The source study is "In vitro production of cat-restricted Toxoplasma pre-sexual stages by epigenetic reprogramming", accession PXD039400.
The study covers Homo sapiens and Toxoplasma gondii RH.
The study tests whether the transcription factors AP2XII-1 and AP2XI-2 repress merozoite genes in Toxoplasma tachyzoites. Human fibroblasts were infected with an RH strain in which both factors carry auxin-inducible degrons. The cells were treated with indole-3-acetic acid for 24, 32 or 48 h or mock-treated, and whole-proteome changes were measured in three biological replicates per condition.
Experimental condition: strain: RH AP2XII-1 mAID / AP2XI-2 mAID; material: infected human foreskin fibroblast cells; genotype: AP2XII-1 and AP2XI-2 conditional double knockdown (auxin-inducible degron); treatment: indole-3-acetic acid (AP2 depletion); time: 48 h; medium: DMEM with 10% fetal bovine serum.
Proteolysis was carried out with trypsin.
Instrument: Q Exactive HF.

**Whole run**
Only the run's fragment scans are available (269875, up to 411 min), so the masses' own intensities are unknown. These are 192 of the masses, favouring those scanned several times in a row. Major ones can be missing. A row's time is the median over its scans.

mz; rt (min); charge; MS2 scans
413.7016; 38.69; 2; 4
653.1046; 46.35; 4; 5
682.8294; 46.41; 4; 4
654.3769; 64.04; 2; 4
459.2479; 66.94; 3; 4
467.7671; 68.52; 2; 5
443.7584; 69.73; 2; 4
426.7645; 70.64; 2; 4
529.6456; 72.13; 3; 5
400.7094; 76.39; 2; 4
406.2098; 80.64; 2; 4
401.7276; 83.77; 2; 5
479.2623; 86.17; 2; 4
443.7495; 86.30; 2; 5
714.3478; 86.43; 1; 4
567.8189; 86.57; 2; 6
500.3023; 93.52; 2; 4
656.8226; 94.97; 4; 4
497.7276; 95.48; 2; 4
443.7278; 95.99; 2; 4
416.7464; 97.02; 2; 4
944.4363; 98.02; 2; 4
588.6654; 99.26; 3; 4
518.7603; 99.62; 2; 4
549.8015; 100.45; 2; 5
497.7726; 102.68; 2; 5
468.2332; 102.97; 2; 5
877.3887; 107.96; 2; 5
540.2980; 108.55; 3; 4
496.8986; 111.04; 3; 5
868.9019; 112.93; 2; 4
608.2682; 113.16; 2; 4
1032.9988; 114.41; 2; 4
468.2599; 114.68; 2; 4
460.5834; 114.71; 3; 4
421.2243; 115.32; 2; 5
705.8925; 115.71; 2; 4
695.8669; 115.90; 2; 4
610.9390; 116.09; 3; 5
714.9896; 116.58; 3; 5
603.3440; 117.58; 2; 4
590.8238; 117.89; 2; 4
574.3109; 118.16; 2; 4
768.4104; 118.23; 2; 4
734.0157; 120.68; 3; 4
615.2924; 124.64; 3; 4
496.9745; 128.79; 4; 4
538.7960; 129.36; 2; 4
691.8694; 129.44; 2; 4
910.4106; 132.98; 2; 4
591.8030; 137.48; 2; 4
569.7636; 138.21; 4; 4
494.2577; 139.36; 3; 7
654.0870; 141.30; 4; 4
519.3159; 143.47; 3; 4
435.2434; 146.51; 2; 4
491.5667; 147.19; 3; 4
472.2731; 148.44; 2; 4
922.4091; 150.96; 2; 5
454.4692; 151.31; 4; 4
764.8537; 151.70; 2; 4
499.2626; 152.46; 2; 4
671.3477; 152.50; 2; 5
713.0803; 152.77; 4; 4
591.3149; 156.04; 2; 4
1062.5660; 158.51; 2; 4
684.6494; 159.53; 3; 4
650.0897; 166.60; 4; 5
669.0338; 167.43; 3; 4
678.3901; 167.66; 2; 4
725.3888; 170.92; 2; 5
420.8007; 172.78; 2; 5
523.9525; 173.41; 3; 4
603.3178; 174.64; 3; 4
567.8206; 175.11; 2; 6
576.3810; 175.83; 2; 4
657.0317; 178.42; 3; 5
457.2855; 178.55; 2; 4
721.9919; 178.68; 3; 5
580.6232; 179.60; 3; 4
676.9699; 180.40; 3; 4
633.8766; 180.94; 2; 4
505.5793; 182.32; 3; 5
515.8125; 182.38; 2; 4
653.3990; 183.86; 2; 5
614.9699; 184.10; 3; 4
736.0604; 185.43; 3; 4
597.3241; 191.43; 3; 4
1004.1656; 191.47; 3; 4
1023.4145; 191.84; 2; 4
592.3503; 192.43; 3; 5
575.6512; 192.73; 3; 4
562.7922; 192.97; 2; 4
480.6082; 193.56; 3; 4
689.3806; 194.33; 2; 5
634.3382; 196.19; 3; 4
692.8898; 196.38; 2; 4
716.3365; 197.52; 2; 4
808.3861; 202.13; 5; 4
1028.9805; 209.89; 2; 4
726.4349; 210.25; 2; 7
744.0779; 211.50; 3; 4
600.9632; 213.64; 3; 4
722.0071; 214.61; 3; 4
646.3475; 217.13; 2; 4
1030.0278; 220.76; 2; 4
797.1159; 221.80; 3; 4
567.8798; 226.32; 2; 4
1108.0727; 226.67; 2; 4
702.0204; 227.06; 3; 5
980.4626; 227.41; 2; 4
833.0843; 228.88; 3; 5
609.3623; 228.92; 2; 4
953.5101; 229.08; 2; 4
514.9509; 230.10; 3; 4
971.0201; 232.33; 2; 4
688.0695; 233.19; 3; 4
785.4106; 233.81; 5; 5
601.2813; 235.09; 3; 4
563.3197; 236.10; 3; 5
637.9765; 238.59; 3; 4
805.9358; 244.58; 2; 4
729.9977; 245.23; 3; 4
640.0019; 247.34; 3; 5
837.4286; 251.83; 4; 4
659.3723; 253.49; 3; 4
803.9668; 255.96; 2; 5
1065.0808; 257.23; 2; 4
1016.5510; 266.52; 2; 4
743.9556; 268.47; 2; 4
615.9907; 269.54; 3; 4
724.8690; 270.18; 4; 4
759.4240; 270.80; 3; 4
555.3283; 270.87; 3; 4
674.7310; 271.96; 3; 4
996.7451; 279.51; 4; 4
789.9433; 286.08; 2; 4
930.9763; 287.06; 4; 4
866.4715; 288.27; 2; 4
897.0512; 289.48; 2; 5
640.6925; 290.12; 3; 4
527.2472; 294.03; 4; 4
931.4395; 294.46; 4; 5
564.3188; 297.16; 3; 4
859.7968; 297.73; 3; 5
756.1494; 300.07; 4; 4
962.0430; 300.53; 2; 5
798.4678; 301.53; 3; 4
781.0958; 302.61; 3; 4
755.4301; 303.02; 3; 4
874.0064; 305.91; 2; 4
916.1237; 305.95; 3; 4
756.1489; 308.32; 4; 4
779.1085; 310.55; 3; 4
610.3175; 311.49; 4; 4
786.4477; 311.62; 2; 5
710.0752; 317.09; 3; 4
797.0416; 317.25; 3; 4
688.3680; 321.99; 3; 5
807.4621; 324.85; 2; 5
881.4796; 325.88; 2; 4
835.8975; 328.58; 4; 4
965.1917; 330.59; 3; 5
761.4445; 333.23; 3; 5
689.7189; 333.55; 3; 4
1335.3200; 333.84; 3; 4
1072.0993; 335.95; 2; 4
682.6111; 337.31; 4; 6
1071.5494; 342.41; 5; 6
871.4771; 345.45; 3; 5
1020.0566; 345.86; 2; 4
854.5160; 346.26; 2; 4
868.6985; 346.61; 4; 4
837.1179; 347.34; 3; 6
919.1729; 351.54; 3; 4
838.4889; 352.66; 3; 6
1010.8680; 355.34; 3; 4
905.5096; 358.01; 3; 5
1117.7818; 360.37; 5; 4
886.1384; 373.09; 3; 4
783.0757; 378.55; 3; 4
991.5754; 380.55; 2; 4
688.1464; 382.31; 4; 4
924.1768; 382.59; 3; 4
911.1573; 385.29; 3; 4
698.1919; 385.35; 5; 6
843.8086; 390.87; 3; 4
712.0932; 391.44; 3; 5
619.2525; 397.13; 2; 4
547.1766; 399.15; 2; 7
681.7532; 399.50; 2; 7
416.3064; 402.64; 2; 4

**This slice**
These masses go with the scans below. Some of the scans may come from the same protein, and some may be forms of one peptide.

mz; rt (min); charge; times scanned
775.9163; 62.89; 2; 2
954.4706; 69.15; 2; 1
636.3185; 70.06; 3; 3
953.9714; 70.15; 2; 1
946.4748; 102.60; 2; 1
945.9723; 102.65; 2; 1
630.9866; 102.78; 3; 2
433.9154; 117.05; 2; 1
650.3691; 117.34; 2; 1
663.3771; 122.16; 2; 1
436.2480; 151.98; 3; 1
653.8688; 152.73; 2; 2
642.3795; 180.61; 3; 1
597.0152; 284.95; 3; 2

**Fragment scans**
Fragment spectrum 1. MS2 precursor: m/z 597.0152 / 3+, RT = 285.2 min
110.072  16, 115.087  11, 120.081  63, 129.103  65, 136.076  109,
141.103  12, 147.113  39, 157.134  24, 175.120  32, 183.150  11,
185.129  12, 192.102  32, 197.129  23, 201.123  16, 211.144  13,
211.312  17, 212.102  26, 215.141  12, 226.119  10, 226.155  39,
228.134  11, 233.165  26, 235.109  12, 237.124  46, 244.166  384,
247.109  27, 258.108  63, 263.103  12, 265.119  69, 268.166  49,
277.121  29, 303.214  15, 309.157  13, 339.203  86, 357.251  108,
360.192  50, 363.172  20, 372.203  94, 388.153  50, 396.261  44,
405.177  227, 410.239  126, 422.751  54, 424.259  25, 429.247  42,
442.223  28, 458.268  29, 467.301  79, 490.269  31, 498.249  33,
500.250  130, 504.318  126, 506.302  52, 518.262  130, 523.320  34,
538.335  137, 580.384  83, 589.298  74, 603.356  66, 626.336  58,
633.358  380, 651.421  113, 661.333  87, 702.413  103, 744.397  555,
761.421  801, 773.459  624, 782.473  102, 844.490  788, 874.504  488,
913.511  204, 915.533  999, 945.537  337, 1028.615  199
Sequence: YTLKPVAAALQEFLPK (almost certain, 99%)
Source protein: Phosphoglycerate kinase (BN1205_009660, B9QI15, Toxoplasma gondii)
Fragment assignments: 120.081 = imm. F, 129.103 = y1-H2O, 136.076 = imm. Y, 147.113 = y1, 157.134 = int AL-CO, 183.150 = int LP-CO, 185.129 = int AL, 197.129 = int PV, 211.144 = int LP, 215.141 = int TL, 226.155 = y2-H2O, 237.124 = a2, 244.166 = y2, 247.109 = b2-H2O, 258.108 = int QE, 265.119 = b2, 268.166 = int PVA, 277.121 = int EF, 339.203 = int PVAA, 357.251 = y3, 360.192 = b3-H2O, 396.261 = int KPVA, 405.177 = int QEF, 410.239 = int PVAAA, 422.751 = b8++, 429.247 = y7-NH3++, 458.268 = b9++, 504.318 = y4, 506.302 = b4, 518.262 = int LQEF, 603.356 = b5, 633.358 = y5, 702.413 = b6, 744.397 = y6-NH3, 761.421 = y6, 773.459 = b7, 844.490 = b8, 874.504 = y7, 915.533 = b9, 945.537 = y8, 1028.615 = b10

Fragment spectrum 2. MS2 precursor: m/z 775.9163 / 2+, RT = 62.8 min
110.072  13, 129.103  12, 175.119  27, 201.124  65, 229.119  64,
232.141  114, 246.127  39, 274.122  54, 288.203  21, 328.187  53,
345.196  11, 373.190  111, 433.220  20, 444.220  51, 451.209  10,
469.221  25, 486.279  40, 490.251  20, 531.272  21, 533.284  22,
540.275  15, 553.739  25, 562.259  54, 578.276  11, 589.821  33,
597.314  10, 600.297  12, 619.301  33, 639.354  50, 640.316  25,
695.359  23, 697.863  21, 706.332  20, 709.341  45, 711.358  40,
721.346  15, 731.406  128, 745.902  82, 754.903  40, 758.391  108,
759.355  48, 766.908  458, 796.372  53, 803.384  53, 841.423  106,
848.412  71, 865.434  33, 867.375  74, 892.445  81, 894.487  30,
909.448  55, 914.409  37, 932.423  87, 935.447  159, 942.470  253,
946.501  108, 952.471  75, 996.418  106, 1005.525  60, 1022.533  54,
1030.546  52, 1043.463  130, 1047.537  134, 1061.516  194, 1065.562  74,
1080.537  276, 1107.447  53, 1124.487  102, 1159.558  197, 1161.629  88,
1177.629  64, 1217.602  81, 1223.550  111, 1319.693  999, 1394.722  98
Sequence: C(cam)LVLLSHAGRPDGR (almost certain, 99%)
Source protein: Phosphoglycerate kinase (BN1205_009660, B9QI15, Toxoplasma gondii)
Fragment assignments: 110.072 = imm. H, 175.119 = y1, 201.124 = int LS, 232.141 = y2, 246.127 = a2, 274.122 = b2, 345.196 = a3, 373.190 = b3, 433.220 = y8++, 444.220 = y4, 486.279 = b4, 533.284 = y10++, 589.821 = y11++, 639.354 = y12++, 640.316 = y6-NH3, 711.358 = y7-NH3, 766.908 = parent-H2O++, 848.412 = y8-NH3, 865.434 = y8, 894.487 = b8, 935.447 = y9-NH3, 952.471 = y9, 1047.537 = y10-H2O, 1065.562 = y10, 1319.693 = b12

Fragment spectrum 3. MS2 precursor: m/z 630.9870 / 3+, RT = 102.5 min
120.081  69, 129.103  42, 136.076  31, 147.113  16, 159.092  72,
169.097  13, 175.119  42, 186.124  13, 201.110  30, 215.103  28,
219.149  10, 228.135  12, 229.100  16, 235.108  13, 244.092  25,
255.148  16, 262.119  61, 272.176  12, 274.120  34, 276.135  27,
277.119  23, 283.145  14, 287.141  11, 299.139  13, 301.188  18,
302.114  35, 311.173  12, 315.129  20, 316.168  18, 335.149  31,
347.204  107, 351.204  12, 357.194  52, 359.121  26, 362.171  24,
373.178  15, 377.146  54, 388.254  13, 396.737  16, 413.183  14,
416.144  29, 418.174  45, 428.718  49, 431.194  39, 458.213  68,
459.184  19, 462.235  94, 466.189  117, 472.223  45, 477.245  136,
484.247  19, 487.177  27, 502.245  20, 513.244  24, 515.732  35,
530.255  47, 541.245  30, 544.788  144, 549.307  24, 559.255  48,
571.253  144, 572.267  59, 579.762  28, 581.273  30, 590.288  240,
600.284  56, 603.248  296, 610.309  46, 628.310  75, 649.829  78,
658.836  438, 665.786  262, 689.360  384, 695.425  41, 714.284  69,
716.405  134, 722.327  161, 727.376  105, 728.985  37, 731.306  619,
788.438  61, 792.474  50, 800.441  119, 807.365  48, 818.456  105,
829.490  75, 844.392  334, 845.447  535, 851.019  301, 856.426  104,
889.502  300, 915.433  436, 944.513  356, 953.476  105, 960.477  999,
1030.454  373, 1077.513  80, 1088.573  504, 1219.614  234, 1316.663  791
Sequence: VDFNVPMKDGVVQDATR (almost certain, 99%)
Source protein: Phosphoglycerate kinase (BN1205_009660, B9QI15, Toxoplasma gondii)
Fragment assignments: 120.081 = imm. F, 175.119 = y1, 215.103 = b2, 228.135 = int VQ, 229.100 = int PM, 244.092 = int QD, 262.119 = int FN, 311.173 = int NVP, 315.129 = int QDA, 347.204 = y3, 357.194 = int PMK, 362.171 = b3, 377.146 = int DFN, 459.184 = b4-NH3, 462.235 = y4, 472.223 = y9-NH3++, 544.788 = y10++, 590.288 = y5, 610.309 = y11++, 628.310 = int PMKDGV, 649.829 = y12-H2O++, 658.836 = y12++, 689.360 = y6, 845.447 = y8, 960.477 = y9, 1088.573 = y10, 1219.614 = y11, 1316.663 = y12
Apparently also in the isolation window: GSDWLGDQDAIQHMC(cam)R (3+), giving 335.149 = y2, 466.189 = y3, 559.255 = b5, 603.248 = y4, 731.306 = b7, 844.392 = y6, 915.433 = y7, 1030.454 = y8

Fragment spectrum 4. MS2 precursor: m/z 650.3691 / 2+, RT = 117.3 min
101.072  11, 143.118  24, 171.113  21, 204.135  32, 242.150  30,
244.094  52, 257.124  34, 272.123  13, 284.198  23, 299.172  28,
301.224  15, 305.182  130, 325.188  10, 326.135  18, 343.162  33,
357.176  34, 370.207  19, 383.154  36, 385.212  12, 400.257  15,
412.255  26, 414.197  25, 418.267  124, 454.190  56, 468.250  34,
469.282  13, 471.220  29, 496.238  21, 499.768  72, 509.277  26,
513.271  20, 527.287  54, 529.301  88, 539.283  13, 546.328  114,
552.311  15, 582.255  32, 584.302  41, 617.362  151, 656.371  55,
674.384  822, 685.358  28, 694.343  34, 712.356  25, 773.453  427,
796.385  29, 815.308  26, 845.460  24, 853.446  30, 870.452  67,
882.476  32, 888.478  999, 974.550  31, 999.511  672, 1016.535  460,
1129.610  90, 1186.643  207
Sequence: LGIQDVGAQLTGK (almost certain, 99%)
Source protein: Phosphoglycerate kinase (BN1205_009660, B9QI15, Toxoplasma gondii)
Fragment assignments: 101.072 = imm. Q, 143.118 = a2, 171.113 = b2, 204.135 = y2, 242.150 = int IQ, 244.094 = int QD, 257.124 = int GAQ, 272.123 = int DVG, 284.198 = b3, 299.172 = int GIQ, 305.182 = y3, 343.162 = int QDV, 357.176 = int IQD, 370.207 = int GAQL, 400.257 = y4-H2O, 412.255 = b4, 414.197 = int GIQD, 418.267 = y4, 499.768 = y10-H2O++, 509.277 = b5-H2O, 527.287 = b5, 529.301 = y5-NH3, 546.328 = y5, 617.362 = y6, 656.371 = y7-H2O, 674.384 = y7, 773.453 = y8, 882.476 = b9, 888.478 = y9, 999.511 = y10-NH3, 1016.535 = y10, 1186.643 = y12

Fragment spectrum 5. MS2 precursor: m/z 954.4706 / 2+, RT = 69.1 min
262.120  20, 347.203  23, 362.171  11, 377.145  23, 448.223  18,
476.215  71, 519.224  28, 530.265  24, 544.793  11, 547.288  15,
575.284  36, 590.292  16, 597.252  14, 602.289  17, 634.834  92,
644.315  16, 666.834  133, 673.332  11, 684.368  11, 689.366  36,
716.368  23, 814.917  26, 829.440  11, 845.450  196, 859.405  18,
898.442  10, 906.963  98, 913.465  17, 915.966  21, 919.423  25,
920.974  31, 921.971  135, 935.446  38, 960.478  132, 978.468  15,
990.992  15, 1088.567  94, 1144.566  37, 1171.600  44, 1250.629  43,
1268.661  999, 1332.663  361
Sequence: VDFNVPM(ox)KDGVVQDATR picked at isotope +1 (highly likely, 95%)
Source protein: Phosphoglycerate kinase (BN1205_009660, B9QI15, Toxoplasma gondii)
Fragment assignments: 347.203 = y3, 362.171 = b3, 377.145 = int DFN, 448.223 = a4, 476.215 = b4, 544.793 = y10++, 547.288 = a5, 575.284 = b5, 590.292 = y5, 634.834 = y12-CH4SO++, 666.834 = y12++, 684.368 = y13-CH4SO++, 689.366 = y6, 716.368 = y13++, 845.450 = y8, 921.971 = parent-CH4SO++, 960.478 = y9, 1088.567 = y10, 1268.661 = y12-CH4SO, 1332.663 = y12

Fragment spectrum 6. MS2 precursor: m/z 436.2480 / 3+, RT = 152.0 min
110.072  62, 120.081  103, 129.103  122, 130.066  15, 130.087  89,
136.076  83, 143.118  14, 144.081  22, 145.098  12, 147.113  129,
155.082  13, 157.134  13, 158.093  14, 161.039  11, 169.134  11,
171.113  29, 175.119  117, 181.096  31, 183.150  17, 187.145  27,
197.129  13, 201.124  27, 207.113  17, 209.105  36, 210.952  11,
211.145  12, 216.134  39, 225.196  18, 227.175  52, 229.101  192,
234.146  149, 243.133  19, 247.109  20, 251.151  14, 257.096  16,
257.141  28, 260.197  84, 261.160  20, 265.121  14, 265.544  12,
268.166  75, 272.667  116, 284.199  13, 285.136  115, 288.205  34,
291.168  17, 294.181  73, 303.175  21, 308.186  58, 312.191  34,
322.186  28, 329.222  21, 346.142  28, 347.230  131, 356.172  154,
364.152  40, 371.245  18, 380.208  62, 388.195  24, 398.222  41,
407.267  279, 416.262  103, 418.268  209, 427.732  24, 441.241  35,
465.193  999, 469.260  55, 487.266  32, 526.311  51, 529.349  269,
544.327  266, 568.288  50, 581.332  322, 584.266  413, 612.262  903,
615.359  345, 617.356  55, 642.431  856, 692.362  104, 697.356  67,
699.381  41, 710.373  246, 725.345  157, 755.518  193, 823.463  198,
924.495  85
Sequence: ATLPTLEYALSK (almost certain, 99%)
Source protein: Phosphoglycerate kinase (BN1205_009660, B9QI15, Toxoplasma gondii)
Fragment assignments: 129.103 = y1-H2O, 130.087 = y1-NH3, 136.076 = imm. Y, 145.098 = a2, 147.113 = y1, 155.082 = b2-H2O, 201.124 = y4-NH3++, 216.134 = y2-H2O, 234.146 = y2, 268.166 = b3-H2O, 291.168 = y5++, 294.181 = int TLP-H2O, 312.191 = int TLP, 329.222 = y3-H2O, 346.142 = int EYA-H2O, 347.230 = y3, 364.152 = int EYA, 418.268 = y4, 581.332 = y5, 692.362 = y6-H2O, 710.373 = y6, 823.463 = y7

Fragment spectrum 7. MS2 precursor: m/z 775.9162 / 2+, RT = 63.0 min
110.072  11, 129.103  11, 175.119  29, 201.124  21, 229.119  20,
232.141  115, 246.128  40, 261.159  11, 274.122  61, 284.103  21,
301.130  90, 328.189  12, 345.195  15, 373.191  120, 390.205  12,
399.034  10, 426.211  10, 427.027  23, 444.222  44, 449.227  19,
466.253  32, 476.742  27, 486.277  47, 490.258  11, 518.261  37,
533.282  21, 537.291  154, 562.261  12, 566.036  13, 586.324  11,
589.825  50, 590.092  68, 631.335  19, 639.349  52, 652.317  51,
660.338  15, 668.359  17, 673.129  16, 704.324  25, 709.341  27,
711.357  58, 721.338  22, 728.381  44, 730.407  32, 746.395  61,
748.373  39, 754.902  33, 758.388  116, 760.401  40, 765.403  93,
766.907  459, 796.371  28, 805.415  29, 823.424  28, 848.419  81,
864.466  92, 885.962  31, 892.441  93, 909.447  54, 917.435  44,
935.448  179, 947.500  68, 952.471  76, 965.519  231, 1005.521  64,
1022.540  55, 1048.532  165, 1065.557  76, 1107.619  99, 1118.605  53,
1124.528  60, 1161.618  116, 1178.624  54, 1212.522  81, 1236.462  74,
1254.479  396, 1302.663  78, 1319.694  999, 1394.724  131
Same precursor as scan 2 and at about the same time. The peaks in common include scan 2's b12, y1, y2, y4, y9, y10, y10++ and y11++.
Sequence: C(cam)LVLLSHAGRPDGR (almost certain, 99%)
Source protein: Phosphoglycerate kinase (BN1205_009660, B9QI15, Toxoplasma gondii)
Fragment assignments: 110.072 = imm. H, 175.119 = y1, 201.124 = int LS, 232.141 = y2, 246.128 = a2, 274.122 = b2, 345.195 = a3, 373.191 = b3, 426.211 = y4-H2O, 444.222 = y4, 476.742 = y9++, 486.277 = b4, 533.282 = y10++, 589.825 = y11++, 711.357 = y7-NH3, 728.381 = y7, 766.907 = parent-H2O++, 848.419 = y8-NH3, 935.448 = y9-NH3, 952.471 = y9, 1048.532 = y10-NH3, 1065.557 = y10, 1107.619 = b10, 1161.618 = y11-NH3, 1302.663 = b12-NH3, 1319.694 = b12

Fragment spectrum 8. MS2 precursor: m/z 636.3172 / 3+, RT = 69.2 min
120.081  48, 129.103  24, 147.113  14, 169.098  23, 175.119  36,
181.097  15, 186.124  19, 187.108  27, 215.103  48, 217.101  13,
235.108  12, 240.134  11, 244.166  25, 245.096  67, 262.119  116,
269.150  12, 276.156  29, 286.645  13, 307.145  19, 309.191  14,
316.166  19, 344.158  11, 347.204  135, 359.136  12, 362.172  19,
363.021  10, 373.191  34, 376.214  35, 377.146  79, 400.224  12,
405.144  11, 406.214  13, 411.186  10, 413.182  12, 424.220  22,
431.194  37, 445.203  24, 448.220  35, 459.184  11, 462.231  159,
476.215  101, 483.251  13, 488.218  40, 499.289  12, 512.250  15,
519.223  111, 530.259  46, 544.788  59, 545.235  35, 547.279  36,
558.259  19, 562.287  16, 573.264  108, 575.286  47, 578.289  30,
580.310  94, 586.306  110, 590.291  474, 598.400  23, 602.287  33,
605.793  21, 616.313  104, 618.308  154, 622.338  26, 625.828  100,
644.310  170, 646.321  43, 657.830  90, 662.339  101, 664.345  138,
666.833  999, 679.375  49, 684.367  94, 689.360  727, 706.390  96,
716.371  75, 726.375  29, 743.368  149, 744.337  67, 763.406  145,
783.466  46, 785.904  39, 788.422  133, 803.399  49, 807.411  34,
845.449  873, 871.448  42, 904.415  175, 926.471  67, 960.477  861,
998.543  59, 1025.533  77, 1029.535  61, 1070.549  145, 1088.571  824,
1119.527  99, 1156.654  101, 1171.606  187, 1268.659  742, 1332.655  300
Against scan 3, the neutral mass is about 15.99 Da heavier. The peaks in common include that scan's y3, y4, y5, y6, y8, y9, y10 and y10++. Shifted by that mass, divided by the ion's charge: scan 3's y11++ to 618.308, y12 to 1332.655, y12++ to 666.833.
Sequence: VDFNVPM(ox)KDGVVQDATR (almost certain, 99%)
Source protein: Phosphoglycerate kinase (BN1205_009660, B9QI15, Toxoplasma gondii)
Fragment assignments: 120.081 = imm. F, 175.119 = y1, 187.108 = a2, 215.103 = b2, 217.101 = int PM(ox)-CO, 245.096 = int PM(ox), 262.119 = int FN, 286.645 = y5-H2O++, 344.158 = b3-H2O, 347.204 = y3, 362.172 = b3, 373.191 = int PM(ox)K, 377.146 = int DFN, 445.203 = y4-NH3, 448.220 = a4, 459.184 = b4-NH3, 462.231 = y4, 476.215 = b4, 488.218 = int PM(ox)KD, 544.788 = y10++, 558.259 = b5-NH3, 573.264 = y5-NH3, 575.286 = b5, 586.306 = y11-CH4SO++, 590.291 = y5, 618.308 = y11++, 644.310 = int PM(ox)KDGV, 657.830 = y12-H2O++, 666.833 = y12++, 684.367 = y13-CH4SO++, 689.360 = y6, 716.371 = y13++, 788.422 = y7, 845.449 = y8, 960.477 = y9, 1088.571 = y10, 1171.606 = y11-CH4SO, 1268.659 = y12-CH4SO, 1332.655 = y12

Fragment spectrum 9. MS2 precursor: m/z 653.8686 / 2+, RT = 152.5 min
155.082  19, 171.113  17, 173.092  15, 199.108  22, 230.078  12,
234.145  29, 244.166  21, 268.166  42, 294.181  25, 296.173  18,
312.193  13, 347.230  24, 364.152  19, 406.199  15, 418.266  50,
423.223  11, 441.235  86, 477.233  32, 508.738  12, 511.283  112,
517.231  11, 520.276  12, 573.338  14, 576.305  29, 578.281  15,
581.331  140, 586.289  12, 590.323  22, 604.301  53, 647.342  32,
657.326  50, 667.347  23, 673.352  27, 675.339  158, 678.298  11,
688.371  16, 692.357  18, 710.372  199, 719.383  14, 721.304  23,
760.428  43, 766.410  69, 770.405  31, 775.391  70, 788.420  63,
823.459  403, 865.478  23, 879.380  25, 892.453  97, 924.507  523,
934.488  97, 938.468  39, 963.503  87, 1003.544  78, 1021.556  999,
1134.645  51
The same neutral mass as scan 6, in a different charge state and at about the same time. The peaks in common include that scan's y2, y3, y4, y5, y6 and y7.
Sequence: ATLPTLEYALSK (almost certain, 99%)
Source protein: Phosphoglycerate kinase (BN1205_009660, B9QI15, Toxoplasma gondii)
Fragment assignments: 155.082 = b2-H2O, 171.113 = int PT-CO, 173.092 = b2, 199.108 = int PT, 234.145 = y2, 268.166 = b3-H2O, 294.181 = int TLP-H2O, 312.193 = int TLP, 347.230 = y3, 364.152 = int EYA, 406.199 = int LEY, 418.266 = y4, 441.235 = int PTLE, 477.233 = int LEYA, 511.283 = y9++, 581.331 = y5, 604.301 = int PTLEY, 675.339 = int PTLEYA, 692.357 = y6-H2O, 710.372 = y6, 823.459 = y7, 924.507 = y8, 1003.544 = y9-H2O, 1021.556 = y9, 1134.645 = y10

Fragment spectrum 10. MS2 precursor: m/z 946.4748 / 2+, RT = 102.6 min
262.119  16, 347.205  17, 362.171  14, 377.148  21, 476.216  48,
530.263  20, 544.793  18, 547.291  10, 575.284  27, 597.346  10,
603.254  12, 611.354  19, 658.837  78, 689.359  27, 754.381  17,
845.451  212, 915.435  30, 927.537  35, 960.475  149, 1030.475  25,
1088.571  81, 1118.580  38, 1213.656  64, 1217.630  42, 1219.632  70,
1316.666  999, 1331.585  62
Sequence: VDFNVPMKDGVVQDATR picked at isotope +1 (almost certain, 99%)
Source protein: Phosphoglycerate kinase (BN1205_009660, B9QI15, Toxoplasma gondii)
Fragment assignments: 262.119 = int FN, 347.205 = y3, 362.171 = b3, 377.148 = int DFN, 476.216 = b4, 544.793 = y10++, 547.291 = a5, 575.284 = b5, 658.837 = y12++, 689.359 = y6, 845.451 = y8, 960.475 = y9, 1088.571 = y10, 1316.666 = y12

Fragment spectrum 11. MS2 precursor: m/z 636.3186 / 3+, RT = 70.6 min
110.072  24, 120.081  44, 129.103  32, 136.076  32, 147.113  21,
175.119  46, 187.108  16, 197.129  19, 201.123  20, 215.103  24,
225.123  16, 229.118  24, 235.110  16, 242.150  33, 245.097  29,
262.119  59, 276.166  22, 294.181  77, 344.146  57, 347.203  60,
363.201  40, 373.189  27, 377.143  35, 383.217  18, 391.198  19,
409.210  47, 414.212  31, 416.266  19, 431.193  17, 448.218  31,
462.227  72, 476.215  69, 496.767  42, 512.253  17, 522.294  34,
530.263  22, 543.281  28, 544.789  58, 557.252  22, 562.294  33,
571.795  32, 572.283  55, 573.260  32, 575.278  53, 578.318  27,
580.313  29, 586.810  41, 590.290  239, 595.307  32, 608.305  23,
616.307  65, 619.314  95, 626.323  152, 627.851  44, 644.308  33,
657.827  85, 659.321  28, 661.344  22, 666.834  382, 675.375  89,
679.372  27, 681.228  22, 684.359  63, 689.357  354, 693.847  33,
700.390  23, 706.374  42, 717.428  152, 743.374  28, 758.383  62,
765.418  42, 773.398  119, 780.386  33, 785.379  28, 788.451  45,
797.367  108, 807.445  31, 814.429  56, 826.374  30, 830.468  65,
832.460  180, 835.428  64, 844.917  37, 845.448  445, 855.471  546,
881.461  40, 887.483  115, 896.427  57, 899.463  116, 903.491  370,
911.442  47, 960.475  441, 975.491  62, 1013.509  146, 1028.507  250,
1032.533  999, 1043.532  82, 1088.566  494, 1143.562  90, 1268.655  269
Same precursor as scan 8. The peaks in common include that scan's y4, y5, y6, y8, y9, y10, y10++ and y12++.
Sequence: VDFNVPM(ox)KDGVVQDATR (almost certain, 99%)
Source protein: Phosphoglycerate kinase (BN1205_009660, B9QI15, Toxoplasma gondii)
Fragment assignments: 120.081 = imm. F, 175.119 = y1, 187.108 = a2, 215.103 = b2, 276.166 = y2, 347.203 = y3, 373.189 = int PM(ox)K, 377.143 = int DFN, 448.218 = a4, 462.227 = y4, 476.215 = b4, 544.789 = y10++, 572.283 = y5-H2O, 573.260 = y5-NH3, 575.278 = b5, 590.290 = y5, 644.308 = int PM(ox)KDGV, 657.827 = y12-H2O++, 666.834 = y12++, 689.357 = y6, 845.448 = y8, 960.475 = y9, 1088.566 = y10, 1268.655 = y12-CH4SO

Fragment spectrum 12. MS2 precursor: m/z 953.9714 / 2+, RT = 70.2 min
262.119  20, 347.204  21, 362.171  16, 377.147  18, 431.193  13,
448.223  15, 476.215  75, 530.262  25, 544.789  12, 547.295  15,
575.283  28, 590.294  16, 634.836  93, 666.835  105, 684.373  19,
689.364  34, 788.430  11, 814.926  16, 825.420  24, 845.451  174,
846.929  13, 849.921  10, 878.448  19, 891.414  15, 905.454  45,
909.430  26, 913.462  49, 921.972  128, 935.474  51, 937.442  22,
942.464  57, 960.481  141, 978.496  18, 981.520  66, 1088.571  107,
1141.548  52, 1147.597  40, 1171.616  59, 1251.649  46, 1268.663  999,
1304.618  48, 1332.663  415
Same neutral mass as scan 8, at another charge. The peaks in common include that scan's y6, y7, y8, y9, y10, y10++, y12 and y12++.
Sequence: VDFNVPM(ox)KDGVVQDATR (almost certain, 99%)
Source protein: Phosphoglycerate kinase (BN1205_009660, B9QI15, Toxoplasma gondii)
Fragment assignments: 347.204 = y3, 362.171 = b3, 377.147 = int DFN, 448.223 = a4, 476.215 = b4, 544.789 = y10++, 575.283 = b5, 590.294 = y5, 634.836 = y12-CH4SO++, 666.835 = y12++, 689.364 = y6, 788.430 = y7, 814.926 = y15-CH4SO++, 845.451 = y8, 846.929 = y15++, 921.972 = parent-CH4SO++, 942.464 = y9-H2O, 960.481 = y9, 1088.571 = y10, 1171.616 = y11-CH4SO, 1268.663 = y12-CH4SO, 1332.663 = y12

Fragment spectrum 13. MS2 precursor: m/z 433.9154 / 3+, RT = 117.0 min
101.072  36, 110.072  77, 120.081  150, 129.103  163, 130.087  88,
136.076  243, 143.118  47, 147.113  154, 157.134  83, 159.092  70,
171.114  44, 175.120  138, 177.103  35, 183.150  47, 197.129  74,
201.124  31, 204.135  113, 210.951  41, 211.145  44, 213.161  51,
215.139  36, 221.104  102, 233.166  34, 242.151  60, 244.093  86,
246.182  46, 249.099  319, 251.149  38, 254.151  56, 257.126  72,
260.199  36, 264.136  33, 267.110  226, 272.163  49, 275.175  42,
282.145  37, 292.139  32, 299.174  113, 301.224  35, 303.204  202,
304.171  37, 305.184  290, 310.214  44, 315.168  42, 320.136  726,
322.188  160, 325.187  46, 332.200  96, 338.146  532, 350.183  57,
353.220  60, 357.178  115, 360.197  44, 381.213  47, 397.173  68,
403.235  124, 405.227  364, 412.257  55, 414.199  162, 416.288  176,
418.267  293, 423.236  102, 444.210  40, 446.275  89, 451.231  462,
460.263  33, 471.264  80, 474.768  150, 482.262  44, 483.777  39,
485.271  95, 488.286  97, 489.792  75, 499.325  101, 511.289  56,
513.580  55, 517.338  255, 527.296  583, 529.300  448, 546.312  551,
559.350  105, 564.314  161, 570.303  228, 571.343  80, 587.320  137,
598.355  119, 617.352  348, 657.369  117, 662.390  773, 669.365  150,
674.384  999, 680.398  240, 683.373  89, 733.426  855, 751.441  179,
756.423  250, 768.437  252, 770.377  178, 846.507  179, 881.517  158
The same neutral mass as scan 4, at another charge and at about the same time. Recurring here: that scan's b2, b4, y2, y3, y4 and y7.
Sequence: LGIQDVGAQLTGK (almost certain, 98%)
Source protein: Phosphoglycerate kinase (BN1205_009660, B9QI15, Toxoplasma gondii)
Fragment assignments: 101.072 = imm. Q, 129.103 = y1-H2O, 130.087 = y1-NH3, 143.118 = a2, 147.113 = y1, 171.114 = b2, 201.124 = y4-NH3++, 204.135 = y2, 254.151 = int LTG-H2O, 257.126 = int GAQ, 272.163 = int LTG, 299.174 = int GIQ, 305.184 = y3, 357.178 = int IQD, 412.257 = b4, 414.199 = int GIQD, 418.267 = y4, 529.300 = y5-NH3, 674.384 = y7, 683.373 = b7, 756.423 = y8-NH3

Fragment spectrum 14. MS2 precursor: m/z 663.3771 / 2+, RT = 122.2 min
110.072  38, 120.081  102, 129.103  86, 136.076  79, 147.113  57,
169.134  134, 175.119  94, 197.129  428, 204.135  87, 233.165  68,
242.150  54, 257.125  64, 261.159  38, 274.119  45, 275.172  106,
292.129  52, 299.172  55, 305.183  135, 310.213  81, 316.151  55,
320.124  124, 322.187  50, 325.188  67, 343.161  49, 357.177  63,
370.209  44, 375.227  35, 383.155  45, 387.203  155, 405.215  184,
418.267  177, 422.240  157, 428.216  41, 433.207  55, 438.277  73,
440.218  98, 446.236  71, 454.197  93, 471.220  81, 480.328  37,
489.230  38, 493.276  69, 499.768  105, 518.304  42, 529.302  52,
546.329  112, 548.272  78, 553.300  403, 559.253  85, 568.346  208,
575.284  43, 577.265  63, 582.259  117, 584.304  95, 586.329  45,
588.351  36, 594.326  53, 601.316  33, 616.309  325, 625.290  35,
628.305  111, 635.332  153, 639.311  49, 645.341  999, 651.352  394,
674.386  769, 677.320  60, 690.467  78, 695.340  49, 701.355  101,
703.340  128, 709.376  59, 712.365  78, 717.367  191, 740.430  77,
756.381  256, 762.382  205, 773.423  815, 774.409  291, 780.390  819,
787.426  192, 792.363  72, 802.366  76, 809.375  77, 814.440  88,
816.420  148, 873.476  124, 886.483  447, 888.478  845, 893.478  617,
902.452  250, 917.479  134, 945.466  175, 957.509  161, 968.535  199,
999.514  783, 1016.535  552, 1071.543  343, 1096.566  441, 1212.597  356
Against scan 13, this peptide measures about 26.02 Da heavier. Recurring here: that scan's y1, y2, y3, y4 and y7. Shifted by that mass: that scan's b2 to 197.129, b4 to 438.277.
Sequence: (+26)-LGIQDVGAQLTGK (highly likely, 85%)
Source protein: Phosphoglycerate kinase (BN1205_009660, B9QI15, Toxoplasma gondii)
Fragment assignments: 129.103 = y1-H2O, 147.113 = y1, 169.134 = a2, 197.129 = b2, 204.135 = y2, 257.125 = int GAQ, 299.172 = int GIQ, 305.183 = y3, 310.213 = b3, 343.161 = int QDV, 357.177 = int IQD, 370.209 = int GAQL, 418.267 = y4, 438.277 = b4, 499.768 = y10-H2O++, 529.302 = y5-NH3, 546.329 = y5, 553.300 = b5, 674.386 = y7, 888.478 = y9, 999.514 = y10-NH3, 1016.535 = y10

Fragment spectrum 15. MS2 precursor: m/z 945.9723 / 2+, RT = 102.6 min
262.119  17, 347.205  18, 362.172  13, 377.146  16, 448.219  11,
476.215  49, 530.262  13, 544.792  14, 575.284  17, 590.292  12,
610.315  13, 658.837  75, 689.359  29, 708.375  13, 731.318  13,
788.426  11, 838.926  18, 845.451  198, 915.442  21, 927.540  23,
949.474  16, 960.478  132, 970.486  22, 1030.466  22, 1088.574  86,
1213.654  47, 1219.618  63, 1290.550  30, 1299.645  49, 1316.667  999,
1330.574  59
Same neutral mass as scan 3, in a different charge state and at about the same time. Shared peaks include scan 3's y8, y9, y10, y10++, y11, y11++, y12 and y12++.
Sequence: VDFNVPMKDGVVQDATR (almost certain, 99%)
Source protein: Phosphoglycerate kinase (BN1205_009660, B9QI15, Toxoplasma gondii)
Fragment assignments: 262.119 = int FN, 347.205 = y3, 362.172 = b3, 377.146 = int DFN, 448.219 = a4, 476.215 = b4, 544.792 = y10++, 575.284 = b5, 590.292 = y5, 610.315 = y11++, 658.837 = y12++, 689.359 = y6, 708.375 = y13++, 788.426 = y7, 838.926 = y15++, 845.451 = y8, 960.478 = y9, 1088.574 = y10, 1219.618 = y11, 1299.645 = y12-NH3, 1316.667 = y12

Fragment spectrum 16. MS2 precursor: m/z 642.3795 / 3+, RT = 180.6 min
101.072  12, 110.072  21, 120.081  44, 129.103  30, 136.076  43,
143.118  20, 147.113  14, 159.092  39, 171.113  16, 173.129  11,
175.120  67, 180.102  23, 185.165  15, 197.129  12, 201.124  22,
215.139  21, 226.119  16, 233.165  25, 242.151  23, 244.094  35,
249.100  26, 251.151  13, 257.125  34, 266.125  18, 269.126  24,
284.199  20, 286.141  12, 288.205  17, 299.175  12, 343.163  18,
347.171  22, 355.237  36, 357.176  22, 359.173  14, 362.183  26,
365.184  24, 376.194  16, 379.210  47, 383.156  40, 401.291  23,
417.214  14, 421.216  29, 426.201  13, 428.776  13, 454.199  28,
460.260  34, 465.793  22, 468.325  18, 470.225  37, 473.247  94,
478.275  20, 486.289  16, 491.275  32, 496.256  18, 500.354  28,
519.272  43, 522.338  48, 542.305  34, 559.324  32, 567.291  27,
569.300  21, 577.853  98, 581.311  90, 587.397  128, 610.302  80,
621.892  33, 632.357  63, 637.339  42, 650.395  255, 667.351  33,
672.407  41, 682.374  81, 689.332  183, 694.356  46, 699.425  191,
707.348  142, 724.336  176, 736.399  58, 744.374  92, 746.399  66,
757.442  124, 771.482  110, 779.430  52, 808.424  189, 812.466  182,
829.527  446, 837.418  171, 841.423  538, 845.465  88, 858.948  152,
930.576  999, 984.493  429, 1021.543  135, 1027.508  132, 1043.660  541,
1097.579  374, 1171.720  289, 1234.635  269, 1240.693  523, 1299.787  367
Against scan 13, this peptide measures about 625.39 Da heavier. Shared peaks include scan 13's b2. Shifted by that mass: scan 13's y2 to 829.527 (y7 here), y3 to 930.576 (y8 here), y4 to 1043.660 (y9 here), y7 to 1299.787 (y12 here).
Sequence: LGIQDVGAQLTGK(cam)SVLIR (more likely than not, 75%)
Source protein: Phosphoglycerate kinase (BN1205_009660, B9QI15, Toxoplasma gondii), if the peptide is right
Fragment assignments: 101.072 = imm. Q, 143.118 = a2, 171.113 = b2, 175.120 = y1, 257.125 = int GAQ, 284.199 = b3, 288.205 = y2, 299.175 = int GIQ, 343.163 = int QDV, 401.291 = y3, 465.793 = y8++, 500.354 = y4, 522.338 = y9++, 577.853 = y10-NH3++, 587.397 = y5, 621.892 = y11++, 650.395 = y12++, 736.399 = b8-H2O, 757.442 = y14++, 812.466 = y15-H2O++, 829.527 = y7, 930.576 = y8, 1043.660 = y9, 1171.720 = y10, 1299.787 = y12

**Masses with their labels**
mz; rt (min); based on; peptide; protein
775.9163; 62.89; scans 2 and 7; C(cam)LVLLSHAGRPDGR; Phosphoglycerate kinase (B9QI15)
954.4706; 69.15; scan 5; VDFNVPM(ox)KDGVVQDATR picked at isotope +1; Phosphoglycerate kinase (B9QI15)
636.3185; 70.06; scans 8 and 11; VDFNVPM(ox)KDGVVQDATR; Phosphoglycerate kinase (B9QI15)
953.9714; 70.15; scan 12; VDFNVPM(ox)KDGVVQDATR; Phosphoglycerate kinase (B9QI15)
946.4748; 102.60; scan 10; VDFNVPMKDGVVQDATR picked at isotope +1; Phosphoglycerate kinase (B9QI15)
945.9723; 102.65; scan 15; VDFNVPMKDGVVQDATR; Phosphoglycerate kinase (B9QI15)
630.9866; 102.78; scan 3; VDFNVPMKDGVVQDATR; Phosphoglycerate kinase (B9QI15)
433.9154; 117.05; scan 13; LGIQDVGAQLTGK; Phosphoglycerate kinase (B9QI15)
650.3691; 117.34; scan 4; LGIQDVGAQLTGK; Phosphoglycerate kinase (B9QI15)
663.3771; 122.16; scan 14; (+26)-LGIQDVGAQLTGK; Phosphoglycerate kinase (B9QI15)
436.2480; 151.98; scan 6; ATLPTLEYALSK; Phosphoglycerate kinase (B9QI15)
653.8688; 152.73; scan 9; ATLPTLEYALSK; Phosphoglycerate kinase (B9QI15)
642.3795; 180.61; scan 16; LGIQDVGAQLTGK(cam)SVLIR (uncertain); Phosphoglycerate kinase (B9QI15), if the peptide is right
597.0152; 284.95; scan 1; YTLKPVAAALQEFLPK; Phosphoglycerate kinase (B9QI15)

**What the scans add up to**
- Scans 1, 2, 3, 4, 5, 6, 7, 8, 9, 10, 11, 12, 13, 14 and 15: 5 peptides of Phosphoglycerate kinase (BN1205_009660, B9QI15, Toxoplasma gondii). These scans cover residues 6-18, 24-40, 43-54, 58-71 and 76-91 of its 418 residues. Scan 16 may belong here too.